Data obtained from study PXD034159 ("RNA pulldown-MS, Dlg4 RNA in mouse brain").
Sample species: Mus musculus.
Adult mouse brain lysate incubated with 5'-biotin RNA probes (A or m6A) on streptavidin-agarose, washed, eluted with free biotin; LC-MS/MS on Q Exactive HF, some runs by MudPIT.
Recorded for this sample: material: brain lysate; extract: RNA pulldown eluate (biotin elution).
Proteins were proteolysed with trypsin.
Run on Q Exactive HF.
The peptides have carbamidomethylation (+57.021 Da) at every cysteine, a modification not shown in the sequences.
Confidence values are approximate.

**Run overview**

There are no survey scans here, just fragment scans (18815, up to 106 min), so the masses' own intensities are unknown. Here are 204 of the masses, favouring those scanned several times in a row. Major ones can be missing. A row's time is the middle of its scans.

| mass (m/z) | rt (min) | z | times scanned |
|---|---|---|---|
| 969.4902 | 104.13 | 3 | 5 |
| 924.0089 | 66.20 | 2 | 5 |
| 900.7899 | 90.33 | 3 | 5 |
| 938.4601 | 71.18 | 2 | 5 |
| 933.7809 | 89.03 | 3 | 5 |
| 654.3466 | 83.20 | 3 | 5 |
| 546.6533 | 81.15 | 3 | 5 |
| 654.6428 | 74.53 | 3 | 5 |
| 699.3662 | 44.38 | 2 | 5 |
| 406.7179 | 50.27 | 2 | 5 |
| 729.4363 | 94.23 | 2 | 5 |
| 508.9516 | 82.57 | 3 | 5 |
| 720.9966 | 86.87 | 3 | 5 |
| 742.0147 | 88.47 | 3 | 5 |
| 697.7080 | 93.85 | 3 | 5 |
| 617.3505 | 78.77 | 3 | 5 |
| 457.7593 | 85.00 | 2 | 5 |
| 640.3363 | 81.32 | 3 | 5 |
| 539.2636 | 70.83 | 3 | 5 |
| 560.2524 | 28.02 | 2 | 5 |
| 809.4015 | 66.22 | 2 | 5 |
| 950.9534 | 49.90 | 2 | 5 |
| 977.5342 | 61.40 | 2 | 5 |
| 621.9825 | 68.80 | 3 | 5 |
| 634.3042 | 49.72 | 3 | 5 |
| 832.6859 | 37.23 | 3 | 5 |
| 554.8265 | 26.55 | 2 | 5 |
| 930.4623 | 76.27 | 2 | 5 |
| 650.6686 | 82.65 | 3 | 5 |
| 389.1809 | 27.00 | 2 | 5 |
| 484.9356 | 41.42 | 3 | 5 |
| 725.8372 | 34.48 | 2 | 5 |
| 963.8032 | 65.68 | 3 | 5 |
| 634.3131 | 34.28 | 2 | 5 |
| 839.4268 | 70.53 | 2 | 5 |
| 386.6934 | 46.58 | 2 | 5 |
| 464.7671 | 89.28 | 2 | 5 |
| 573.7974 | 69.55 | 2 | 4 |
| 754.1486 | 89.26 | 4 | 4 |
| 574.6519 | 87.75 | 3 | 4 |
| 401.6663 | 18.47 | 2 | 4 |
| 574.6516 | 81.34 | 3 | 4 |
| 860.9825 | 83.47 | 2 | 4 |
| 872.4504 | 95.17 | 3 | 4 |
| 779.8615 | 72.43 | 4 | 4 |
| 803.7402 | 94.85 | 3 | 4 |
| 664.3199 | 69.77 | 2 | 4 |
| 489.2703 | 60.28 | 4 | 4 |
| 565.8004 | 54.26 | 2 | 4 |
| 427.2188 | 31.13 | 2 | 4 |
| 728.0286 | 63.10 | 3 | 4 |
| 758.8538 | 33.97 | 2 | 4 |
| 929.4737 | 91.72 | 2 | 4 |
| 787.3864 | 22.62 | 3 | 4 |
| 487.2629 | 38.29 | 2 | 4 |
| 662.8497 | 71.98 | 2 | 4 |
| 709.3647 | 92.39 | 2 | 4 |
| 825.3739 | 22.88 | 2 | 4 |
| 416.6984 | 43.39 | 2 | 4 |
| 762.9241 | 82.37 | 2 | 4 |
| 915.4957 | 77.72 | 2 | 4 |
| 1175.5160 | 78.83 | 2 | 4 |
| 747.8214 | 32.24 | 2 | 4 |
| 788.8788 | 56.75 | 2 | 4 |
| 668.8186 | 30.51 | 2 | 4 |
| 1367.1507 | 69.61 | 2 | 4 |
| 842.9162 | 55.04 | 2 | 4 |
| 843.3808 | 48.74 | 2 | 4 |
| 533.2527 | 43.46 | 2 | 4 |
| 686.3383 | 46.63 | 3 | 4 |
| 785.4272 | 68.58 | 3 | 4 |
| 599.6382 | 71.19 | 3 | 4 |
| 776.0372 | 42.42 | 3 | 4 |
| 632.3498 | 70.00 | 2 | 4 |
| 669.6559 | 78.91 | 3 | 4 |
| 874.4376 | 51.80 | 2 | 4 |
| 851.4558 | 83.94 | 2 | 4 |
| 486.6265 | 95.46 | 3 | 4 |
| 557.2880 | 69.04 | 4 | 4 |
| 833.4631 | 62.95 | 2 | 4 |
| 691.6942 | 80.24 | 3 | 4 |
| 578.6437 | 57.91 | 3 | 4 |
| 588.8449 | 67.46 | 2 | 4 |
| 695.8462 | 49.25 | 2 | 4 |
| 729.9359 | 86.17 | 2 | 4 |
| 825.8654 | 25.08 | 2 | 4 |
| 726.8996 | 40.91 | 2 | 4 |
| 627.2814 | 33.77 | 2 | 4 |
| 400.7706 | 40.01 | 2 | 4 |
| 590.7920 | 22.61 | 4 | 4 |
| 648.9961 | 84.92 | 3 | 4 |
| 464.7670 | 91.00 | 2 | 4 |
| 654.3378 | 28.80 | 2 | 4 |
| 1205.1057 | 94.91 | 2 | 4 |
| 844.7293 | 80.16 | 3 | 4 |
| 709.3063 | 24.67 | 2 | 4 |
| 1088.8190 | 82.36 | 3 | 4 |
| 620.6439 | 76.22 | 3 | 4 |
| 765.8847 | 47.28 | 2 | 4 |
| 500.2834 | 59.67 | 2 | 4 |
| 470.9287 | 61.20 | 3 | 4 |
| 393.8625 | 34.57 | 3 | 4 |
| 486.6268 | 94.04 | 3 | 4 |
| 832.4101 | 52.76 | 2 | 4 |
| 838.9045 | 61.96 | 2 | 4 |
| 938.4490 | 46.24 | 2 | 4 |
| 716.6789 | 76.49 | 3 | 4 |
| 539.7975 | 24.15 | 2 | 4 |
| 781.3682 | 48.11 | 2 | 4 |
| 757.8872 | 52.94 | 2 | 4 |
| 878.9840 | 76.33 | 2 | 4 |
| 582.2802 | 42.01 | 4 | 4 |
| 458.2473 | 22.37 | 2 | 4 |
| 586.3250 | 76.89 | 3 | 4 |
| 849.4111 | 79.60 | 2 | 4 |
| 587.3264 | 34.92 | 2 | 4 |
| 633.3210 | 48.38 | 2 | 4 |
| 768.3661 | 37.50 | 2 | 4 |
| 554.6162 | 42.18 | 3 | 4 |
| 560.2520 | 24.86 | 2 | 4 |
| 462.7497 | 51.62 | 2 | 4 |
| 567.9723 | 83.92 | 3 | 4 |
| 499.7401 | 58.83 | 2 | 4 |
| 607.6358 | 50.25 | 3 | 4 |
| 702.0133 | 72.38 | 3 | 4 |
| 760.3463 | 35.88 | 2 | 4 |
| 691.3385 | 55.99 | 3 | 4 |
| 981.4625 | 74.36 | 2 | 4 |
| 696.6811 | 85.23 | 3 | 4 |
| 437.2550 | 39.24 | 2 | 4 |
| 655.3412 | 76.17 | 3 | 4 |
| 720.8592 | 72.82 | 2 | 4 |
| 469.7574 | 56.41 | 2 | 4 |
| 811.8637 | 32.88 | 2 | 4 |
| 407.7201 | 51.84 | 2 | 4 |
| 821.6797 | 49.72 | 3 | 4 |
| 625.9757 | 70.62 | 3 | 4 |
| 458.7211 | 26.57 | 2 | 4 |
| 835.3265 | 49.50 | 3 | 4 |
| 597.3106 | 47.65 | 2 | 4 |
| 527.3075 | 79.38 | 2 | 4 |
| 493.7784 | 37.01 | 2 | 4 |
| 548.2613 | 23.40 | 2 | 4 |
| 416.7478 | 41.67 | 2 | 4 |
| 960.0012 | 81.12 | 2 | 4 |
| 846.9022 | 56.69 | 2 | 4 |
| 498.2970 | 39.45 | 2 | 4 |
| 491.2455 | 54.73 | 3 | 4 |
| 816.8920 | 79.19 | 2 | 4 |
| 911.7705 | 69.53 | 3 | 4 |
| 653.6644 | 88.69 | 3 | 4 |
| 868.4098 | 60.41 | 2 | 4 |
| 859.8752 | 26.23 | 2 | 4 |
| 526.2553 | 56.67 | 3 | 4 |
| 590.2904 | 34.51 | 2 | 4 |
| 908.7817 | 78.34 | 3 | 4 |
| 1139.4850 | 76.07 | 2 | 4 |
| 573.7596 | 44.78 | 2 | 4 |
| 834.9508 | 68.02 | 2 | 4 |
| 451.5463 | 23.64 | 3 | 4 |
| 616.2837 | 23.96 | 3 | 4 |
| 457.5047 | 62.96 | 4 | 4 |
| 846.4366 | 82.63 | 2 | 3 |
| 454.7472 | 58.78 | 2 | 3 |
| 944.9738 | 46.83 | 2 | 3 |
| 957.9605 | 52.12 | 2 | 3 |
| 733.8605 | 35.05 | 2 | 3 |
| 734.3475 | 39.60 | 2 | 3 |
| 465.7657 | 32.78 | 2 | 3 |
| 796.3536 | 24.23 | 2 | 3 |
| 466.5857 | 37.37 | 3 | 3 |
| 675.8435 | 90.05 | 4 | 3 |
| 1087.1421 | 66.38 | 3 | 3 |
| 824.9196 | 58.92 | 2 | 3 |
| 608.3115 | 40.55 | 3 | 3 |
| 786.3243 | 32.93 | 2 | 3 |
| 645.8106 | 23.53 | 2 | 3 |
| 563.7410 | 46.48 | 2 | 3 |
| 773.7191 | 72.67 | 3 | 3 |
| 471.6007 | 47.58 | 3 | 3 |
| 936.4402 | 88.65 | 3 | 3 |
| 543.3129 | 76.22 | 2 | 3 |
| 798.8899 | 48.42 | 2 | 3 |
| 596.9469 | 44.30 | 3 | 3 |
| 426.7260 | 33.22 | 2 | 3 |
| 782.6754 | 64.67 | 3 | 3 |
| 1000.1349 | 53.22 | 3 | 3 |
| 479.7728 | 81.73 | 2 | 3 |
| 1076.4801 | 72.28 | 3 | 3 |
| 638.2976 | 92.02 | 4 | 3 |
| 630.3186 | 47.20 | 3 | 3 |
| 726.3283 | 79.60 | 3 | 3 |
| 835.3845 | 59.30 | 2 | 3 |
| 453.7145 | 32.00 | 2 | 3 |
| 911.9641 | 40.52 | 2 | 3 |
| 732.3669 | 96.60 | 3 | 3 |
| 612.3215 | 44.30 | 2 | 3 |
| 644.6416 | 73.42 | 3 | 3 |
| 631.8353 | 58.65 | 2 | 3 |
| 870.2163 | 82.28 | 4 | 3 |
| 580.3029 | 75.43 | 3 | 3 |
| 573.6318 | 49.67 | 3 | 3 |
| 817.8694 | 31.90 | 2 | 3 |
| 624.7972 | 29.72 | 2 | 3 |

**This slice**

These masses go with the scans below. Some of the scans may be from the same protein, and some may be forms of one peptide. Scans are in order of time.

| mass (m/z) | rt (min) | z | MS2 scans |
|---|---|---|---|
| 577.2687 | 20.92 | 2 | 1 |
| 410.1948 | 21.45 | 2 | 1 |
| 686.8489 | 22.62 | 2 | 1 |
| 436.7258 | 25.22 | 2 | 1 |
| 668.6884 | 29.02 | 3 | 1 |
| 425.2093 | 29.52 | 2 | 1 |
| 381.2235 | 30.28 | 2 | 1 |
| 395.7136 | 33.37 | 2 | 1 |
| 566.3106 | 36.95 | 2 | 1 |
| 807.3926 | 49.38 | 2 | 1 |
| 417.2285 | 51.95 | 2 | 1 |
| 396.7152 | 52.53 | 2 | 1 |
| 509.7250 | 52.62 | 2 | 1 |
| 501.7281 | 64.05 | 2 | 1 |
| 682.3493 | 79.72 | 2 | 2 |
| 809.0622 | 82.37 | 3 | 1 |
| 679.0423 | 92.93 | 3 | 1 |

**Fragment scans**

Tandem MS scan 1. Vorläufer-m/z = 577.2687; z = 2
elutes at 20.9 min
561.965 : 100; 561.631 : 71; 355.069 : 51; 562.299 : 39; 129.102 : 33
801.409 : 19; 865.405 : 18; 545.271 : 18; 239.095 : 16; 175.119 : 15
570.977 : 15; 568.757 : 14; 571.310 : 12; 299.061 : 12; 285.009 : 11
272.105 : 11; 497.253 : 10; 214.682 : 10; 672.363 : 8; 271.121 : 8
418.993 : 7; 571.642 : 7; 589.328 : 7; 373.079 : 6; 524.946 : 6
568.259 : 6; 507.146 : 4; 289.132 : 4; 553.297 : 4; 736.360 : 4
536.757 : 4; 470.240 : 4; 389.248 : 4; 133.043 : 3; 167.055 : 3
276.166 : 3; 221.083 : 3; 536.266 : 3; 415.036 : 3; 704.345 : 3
Peak labels:
a1	133.043
y1	175.119
b2-18	271.121
b2-17	272.105
y2	276.166
b2	289.132
y3	389.248
y8^2	497.253
p-64^2	545.271
p-18^2	568.259
p-17^2	568.757
y5-18	571.310
y5	589.328
y6-64	672.363
y6	736.360
y7-64	801.409
y7	865.405
Ranked matches: {"CKEM(+15.99)AELTR": "firm, 99%"}

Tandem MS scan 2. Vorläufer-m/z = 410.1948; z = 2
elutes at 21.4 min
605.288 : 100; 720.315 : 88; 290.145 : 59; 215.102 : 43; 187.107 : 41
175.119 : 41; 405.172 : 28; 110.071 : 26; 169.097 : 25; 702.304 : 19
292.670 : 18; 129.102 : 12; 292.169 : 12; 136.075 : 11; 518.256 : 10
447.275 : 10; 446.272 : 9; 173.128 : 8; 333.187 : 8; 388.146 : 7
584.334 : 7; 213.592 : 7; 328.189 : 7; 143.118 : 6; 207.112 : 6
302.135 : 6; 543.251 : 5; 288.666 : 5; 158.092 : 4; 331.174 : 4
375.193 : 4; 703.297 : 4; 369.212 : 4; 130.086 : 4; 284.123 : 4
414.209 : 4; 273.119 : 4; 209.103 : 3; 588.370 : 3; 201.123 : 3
Peak labels:
y1-17	158.092
internal-SI-28	173.128
y1	175.119
a2	187.107
internal-SI	201.123
b2	215.102
y2-17	273.119
b3-18	284.123
y2	290.145
b3	302.135
y3-17	388.146
y3	405.172
y4	518.256
y5	605.288
y6-18	702.304
y6	720.315
Ranked matches: {"VDSIDDR": "firm, 99%"}

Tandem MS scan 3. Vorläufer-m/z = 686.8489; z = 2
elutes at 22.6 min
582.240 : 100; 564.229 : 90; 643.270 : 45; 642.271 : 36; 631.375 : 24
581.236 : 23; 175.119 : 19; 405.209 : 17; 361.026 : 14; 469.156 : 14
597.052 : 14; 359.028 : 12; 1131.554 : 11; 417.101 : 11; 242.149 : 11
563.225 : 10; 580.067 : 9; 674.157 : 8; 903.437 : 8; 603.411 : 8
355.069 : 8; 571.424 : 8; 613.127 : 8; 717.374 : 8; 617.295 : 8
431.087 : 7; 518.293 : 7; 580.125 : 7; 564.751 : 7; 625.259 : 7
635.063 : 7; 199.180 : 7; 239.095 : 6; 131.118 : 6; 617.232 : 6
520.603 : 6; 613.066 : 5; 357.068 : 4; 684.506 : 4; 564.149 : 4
Peak labels: nothing assigned
Ranked matches: no reliable match

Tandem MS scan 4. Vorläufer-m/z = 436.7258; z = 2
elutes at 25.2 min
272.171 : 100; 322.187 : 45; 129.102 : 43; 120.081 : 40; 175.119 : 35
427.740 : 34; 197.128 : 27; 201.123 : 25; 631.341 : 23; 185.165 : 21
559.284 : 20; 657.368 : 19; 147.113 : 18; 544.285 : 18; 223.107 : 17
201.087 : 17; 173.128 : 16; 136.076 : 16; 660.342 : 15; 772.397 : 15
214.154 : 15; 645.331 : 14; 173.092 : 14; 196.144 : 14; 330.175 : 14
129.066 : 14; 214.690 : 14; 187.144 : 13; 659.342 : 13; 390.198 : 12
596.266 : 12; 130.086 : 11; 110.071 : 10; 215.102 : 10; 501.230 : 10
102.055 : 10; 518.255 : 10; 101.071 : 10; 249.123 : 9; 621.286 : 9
Peak labels:
a1	102.055
a2	173.092
y1	175.119
b2	201.087
y2	272.171
y5	559.284
Ranked matches: {"EAITADPR": "firm, 98%"}

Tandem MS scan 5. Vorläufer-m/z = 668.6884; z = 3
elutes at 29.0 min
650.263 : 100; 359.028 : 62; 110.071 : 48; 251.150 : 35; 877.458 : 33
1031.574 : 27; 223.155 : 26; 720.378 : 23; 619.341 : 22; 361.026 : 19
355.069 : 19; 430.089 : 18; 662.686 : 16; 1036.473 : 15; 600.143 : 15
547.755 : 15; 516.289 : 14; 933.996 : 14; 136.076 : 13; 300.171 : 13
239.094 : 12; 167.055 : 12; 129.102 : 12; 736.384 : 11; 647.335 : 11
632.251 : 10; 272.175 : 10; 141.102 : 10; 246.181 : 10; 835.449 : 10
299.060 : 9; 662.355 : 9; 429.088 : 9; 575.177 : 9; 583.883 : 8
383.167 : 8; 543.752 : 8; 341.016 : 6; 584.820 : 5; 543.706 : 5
Peak labels:
immonium H	110.071
a2	223.155
b2	251.150
y9^2	516.289
y10^2	584.820
b6	662.355
p-18^3	662.686
y13^2	720.378
y6	736.384
y7	835.449
y16^2	877.458
y17^2	933.996
y9	1031.574
Ranked matches: {"HLSNLPSSHPVVHQQPAR": "firm, 99%"}

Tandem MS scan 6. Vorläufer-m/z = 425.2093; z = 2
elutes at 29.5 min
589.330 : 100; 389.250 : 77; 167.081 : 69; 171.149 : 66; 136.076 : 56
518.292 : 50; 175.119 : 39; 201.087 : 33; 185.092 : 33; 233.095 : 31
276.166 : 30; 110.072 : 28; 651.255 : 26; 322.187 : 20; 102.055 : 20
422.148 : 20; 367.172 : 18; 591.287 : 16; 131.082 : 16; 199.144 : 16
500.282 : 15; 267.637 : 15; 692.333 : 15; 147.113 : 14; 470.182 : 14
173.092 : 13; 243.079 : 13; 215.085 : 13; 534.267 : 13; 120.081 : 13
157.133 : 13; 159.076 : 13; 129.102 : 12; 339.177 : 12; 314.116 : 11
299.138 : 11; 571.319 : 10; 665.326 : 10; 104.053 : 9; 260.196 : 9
Against scan 1, this peptide measures about 304.12 Da lighter. Shared peaks include that scan's y1, y2, y3 and y5.
Peak labels:
a1	102.055
immonium M	104.053
internal-AE-28	173.092
y1	175.119
internal-AE	201.087
a2	233.095
b2-18	243.079
y2	276.166
b3-18	314.116
y3	389.250
y4-18	500.282
y4	518.292
y5-18	571.319
y5	589.330
Ranked matches: {"EMAELTR": "firm, 99%"}

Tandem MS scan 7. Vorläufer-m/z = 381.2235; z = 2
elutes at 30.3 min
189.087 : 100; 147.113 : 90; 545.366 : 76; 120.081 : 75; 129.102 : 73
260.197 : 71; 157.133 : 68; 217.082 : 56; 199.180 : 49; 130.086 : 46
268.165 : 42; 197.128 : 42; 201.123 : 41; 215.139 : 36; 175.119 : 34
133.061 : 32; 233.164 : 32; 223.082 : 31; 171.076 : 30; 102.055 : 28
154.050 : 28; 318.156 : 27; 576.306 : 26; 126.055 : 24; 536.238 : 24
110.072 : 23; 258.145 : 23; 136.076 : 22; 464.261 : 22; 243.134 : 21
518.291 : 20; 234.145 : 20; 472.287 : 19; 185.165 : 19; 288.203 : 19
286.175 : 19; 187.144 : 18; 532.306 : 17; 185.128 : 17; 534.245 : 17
Peak labels:
immonium E	102.055
y1-18	129.102
y1-17	130.086
y1	147.113
a2	189.087
b2	217.082
y2	260.197
internal-ATL-18	268.165
internal-ATL	286.175
y5	545.366
Ranked matches: {"SEATLIK": "good, 85%"}

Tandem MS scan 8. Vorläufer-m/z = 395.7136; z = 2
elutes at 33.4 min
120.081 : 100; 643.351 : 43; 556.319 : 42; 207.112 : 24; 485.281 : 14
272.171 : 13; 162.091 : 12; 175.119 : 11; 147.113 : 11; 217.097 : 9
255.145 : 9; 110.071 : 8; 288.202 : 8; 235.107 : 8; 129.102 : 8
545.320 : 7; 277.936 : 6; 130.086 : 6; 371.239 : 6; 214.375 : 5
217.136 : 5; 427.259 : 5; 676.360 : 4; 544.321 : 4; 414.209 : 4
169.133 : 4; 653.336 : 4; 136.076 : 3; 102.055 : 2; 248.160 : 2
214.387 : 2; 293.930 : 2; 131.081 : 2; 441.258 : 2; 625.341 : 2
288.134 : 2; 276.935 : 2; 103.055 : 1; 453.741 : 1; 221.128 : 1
Peak labels:
immonium F	120.081
y1	175.119
a2	207.112
b2-18	217.097
b2	235.107
y2-17	255.145
y2	272.171
b3-18	288.134
y3	371.239
y4	485.281
y5	556.319
y6-18	625.341
y6	643.351
Ranked matches: {"FSANVPR": "firm, 99%"}

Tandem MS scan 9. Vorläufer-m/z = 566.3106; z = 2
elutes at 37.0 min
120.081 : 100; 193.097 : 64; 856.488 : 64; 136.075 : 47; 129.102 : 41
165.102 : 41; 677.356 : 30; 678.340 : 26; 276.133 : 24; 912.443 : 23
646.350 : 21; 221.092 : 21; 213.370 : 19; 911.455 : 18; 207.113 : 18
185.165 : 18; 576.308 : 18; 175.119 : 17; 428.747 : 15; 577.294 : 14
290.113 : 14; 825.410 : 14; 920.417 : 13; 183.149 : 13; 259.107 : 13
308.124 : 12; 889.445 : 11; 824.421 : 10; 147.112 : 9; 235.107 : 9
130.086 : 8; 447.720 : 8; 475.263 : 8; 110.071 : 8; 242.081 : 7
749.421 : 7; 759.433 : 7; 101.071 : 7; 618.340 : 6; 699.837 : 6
Peak labels:
immonium Q	101.071
immonium F	120.081
y1-18	129.102
y1-17	130.086
y1	147.112
b2-17	259.107
b2	276.133
y8^2	428.747
y6	646.350
y7	759.433
y8	856.488
Ranked matches: {"FQPLTAQQAK": "good, 90%"}
Probable second peptide in the scan: GYSFTTTAER/2 at m/z 566.77, with y1 175.119, b2 221.092, b3 308.124, y5 577.294, y6 678.340, y7 825.410, y8 912.443

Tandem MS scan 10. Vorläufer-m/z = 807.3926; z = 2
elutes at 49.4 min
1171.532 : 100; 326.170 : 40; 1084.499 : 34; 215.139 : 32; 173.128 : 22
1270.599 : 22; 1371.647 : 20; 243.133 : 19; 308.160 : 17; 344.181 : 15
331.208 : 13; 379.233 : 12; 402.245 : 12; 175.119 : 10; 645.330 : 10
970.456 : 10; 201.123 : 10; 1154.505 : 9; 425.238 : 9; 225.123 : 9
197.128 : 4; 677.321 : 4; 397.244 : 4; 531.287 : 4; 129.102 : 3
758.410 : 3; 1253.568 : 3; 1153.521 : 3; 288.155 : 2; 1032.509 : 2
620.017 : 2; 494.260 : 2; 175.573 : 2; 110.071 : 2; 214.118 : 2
Peak labels:
internal-TV-28	173.128
y1	175.119
internal-TV	201.123
a2	215.139
b2-18	225.123
b2	243.133
b3-18	326.170
b3	344.181
b4-18	425.238
y11-18^2	677.321
y9-18	1153.521
y9-17	1154.505
y9	1171.532
y10-17	1253.568
y10	1270.599
y11	1371.647
Ranked matches: {"ELTVDNSFEFEKR": "good, 90%"}

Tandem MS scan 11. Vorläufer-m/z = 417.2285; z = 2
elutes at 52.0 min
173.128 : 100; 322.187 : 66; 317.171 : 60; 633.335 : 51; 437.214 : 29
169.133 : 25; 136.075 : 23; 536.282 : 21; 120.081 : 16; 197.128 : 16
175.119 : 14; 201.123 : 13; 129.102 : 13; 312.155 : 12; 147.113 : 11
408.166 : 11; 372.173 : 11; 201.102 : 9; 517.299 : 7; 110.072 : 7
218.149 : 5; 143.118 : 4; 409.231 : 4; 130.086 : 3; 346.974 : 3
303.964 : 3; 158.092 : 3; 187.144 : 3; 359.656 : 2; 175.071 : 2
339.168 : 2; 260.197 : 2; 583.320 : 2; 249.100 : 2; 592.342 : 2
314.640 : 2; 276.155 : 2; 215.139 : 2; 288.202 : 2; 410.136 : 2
Peak labels:
immonium F	120.081
y1-17	158.092
internal-PV-28	169.133
a2	173.128
y1	175.119
internal-PV	197.128
b2	201.123
internal-PVD	312.155
y5^2	317.171
y2	322.187
y3	437.214
y4	536.282
y5	633.335
Ranked matches: {"SLPVDFR": "firm, 99%"}

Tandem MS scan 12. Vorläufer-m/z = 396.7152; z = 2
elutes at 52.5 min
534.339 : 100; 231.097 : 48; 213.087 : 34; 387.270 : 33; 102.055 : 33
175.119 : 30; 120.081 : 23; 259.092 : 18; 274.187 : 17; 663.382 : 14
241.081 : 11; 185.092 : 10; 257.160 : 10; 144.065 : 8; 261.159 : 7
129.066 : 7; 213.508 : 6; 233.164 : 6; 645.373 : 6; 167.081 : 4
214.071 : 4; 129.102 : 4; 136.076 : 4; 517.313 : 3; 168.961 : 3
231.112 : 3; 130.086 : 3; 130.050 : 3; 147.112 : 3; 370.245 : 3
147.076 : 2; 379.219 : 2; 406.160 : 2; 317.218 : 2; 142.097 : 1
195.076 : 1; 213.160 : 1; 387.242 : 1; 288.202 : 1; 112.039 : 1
Peak labels: nothing assigned
Ranked matches: unassigned

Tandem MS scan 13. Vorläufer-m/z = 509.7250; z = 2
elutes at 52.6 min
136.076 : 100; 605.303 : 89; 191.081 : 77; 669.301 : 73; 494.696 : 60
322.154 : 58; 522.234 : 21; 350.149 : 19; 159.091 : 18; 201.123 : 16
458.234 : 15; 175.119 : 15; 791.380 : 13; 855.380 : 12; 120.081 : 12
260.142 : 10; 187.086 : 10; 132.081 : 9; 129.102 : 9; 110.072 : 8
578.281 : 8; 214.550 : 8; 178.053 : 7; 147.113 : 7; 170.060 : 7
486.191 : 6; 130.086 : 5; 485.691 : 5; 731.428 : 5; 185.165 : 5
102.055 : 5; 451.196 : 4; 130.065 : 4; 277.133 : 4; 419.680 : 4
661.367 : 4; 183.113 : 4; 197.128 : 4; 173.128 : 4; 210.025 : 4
Peak labels:
immonium E	102.055
immonium F	120.081
immonium Y	136.076
immonium W	159.091
y1	175.119
a2	322.154
b2	350.149
y6-17^2	419.680
y3	451.196
y4-64	458.234
y4	522.234
y5-64	605.303
y5	669.301
y6-64	791.380
y6	855.380
Ranked matches: {"YWFAM(+15.99)ER": "firm, 99%"}

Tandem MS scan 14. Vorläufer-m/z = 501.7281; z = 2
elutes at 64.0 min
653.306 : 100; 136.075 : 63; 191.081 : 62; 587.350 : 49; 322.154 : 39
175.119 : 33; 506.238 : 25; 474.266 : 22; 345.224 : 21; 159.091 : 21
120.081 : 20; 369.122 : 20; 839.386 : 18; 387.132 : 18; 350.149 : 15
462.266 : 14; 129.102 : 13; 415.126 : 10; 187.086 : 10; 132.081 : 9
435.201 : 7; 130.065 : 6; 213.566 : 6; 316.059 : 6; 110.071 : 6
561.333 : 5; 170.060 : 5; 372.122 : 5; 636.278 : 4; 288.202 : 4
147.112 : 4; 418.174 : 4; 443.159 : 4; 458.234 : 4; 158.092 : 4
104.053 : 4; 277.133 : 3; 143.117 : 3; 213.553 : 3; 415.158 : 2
Relative to scan 13, the neutral mass is about 15.99 Da lighter. Shared peaks include that scan's b2 and y1. Shifted by that mass: that scan's y3 to 435.201, y4 to 506.238, y5 to 653.306, y6 to 839.386.
Peak labels:
immonium M	104.053
immonium F	120.081
immonium Y	136.075
y1-17	158.092
immonium W	159.091
y1	175.119
a2	322.154
b2	350.149
y3-17	418.174
y3	435.201
y4	506.238
y5-17	636.278
y5	653.306
y6	839.386
Ranked matches: {"YWFAMER": "firm, 99%"}

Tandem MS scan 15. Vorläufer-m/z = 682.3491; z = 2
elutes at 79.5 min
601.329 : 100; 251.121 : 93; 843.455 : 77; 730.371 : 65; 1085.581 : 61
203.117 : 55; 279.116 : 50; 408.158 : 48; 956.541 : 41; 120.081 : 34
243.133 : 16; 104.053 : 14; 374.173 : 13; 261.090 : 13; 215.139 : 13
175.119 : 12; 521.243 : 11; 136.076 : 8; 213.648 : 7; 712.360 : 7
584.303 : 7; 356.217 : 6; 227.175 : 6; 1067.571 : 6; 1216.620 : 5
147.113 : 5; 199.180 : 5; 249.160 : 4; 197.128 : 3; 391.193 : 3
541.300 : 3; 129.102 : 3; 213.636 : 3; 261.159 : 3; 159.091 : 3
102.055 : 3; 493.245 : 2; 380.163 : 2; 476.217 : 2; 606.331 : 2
Peak labels:
immonium E	102.055
immonium M	104.053
immonium F	120.081
y1	175.119
internal-LL-28	199.180
internal-EL-28	215.139
internal-LL	227.175
internal-EL	243.133
a2	251.121
internal-ME	261.090
b2	279.116
internal-ELL	356.217
internal-MEL	374.173
a3	380.163
y3	391.193
b3	408.158
a4	493.245
b4	521.243
y5-17	584.303
y5	601.329
y6-18	712.360
y6	730.371
y7	843.455
y8	956.541
y9-18	1067.571
y9	1085.581
y10	1216.620
Ranked matches: {"FMELLEPLSER": "firm, 99%"}

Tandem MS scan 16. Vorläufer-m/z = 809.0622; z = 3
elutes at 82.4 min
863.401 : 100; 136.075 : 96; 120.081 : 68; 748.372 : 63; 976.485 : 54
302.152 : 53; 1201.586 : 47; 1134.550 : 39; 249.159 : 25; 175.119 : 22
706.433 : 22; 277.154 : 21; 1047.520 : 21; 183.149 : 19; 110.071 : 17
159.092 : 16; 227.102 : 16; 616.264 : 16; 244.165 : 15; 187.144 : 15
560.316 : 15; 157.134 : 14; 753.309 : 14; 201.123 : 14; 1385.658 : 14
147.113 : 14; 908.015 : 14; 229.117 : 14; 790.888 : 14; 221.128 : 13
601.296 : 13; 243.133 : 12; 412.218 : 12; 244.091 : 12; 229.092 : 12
Peak labels:
immonium Y	136.075
y1	175.119
internal-IS	201.123
internal-PE	227.102
internal-ID	229.117
a2	249.159
b2	277.154
y5	560.316
internal-PEEM(+15.99)I	616.264
y7	748.372
y8	863.401
y9	976.485
y10	1047.520
y11	1134.550
Ranked matches: {"IYPEEM(+15.99)IQTGISAIDGMNSIAR": "good, 90%"}

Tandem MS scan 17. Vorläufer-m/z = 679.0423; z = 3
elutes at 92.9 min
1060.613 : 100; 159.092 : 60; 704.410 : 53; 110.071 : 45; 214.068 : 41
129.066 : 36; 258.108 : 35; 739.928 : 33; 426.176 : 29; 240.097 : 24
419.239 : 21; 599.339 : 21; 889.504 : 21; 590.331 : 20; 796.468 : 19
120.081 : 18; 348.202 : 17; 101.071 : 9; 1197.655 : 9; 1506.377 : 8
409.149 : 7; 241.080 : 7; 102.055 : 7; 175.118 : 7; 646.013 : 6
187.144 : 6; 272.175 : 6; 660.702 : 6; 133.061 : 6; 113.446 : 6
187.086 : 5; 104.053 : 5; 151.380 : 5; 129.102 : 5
Peak labels:
immonium Q	101.071
a1	102.055
immonium H	110.071
immonium F	120.081
immonium W	159.092
y1	175.118
b2-18	240.097
b2-17	241.080
b2	258.108
internal-PLH	348.202
internal-APLH	419.239
b3-18	426.176
y5	590.331
y10^2	599.339
y12^2	704.410
y13^2	739.928
y14^2	796.468
y15^2	889.504
y9	1060.613
Ranked matches: {"EQWLAPLHPFLLQSISR": "firm, 99%"}

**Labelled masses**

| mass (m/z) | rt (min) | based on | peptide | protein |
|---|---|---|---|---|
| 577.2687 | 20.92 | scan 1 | CKEM(+15.99)AELTR | Sptbn1 |
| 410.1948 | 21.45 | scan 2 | VDSIDDR | Sptbn1 |
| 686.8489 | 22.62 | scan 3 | unknown | - |
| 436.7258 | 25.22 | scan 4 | EAITADPR | Rasal1 |
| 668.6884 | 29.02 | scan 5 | HLSNLPSSHPVVHQQPAR | Amer2 |
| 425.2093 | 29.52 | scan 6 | EMAELTR | Sptbn1 (or a close relative) |
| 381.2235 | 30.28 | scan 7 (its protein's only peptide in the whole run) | SEATLIK | Dab1 (rests on one peptide) |
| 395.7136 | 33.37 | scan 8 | FSANVPR | Dicer1 |
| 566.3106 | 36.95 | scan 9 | FQPLTAQQAK | Cdkl5 |
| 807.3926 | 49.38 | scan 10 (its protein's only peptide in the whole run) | ELTVDNSFEFEKR | Rsl24d1 (rests on one peptide) |
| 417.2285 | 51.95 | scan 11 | SLPVDFR | Dicer1 |
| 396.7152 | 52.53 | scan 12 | unknown | - |
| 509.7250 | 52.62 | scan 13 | YWFAM(+15.99)ER | Atp6ap1 |
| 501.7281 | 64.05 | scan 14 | YWFAMER | Atp6ap1 |
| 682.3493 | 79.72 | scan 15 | FMELLEPLSER | Sptbn1 |
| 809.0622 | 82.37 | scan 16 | IYPEEM(+15.99)IQTGISAIDGMNSIAR | Atp6v1b2 |
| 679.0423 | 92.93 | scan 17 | EQWLAPLHPFLLQSISR | Rasal1 |

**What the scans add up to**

- Scans 1, 2, 6 and 15: 4 peptides of Spectrin beta chain, non-erythrocytic 1 (Sptbn1, Q62261). These scans cover residues 831-839, 1250-1256 and 1467-1477 of its 2363 residues. 1 of the peptides could also come from a close relative.
- Scans 4 and 17: 2 peptides of RasGAP-activating-like protein 1 (Rasal1, Q9Z268). These scans cover residues 92-99 and 520-536 of its 799 residues.
- Scans 8 and 11: 2 peptides of Endoribonuclease Dicer (Dicer1, Q8R418). These scans cover residues 1084-1090 and 1839-1845 of its 1916 residues.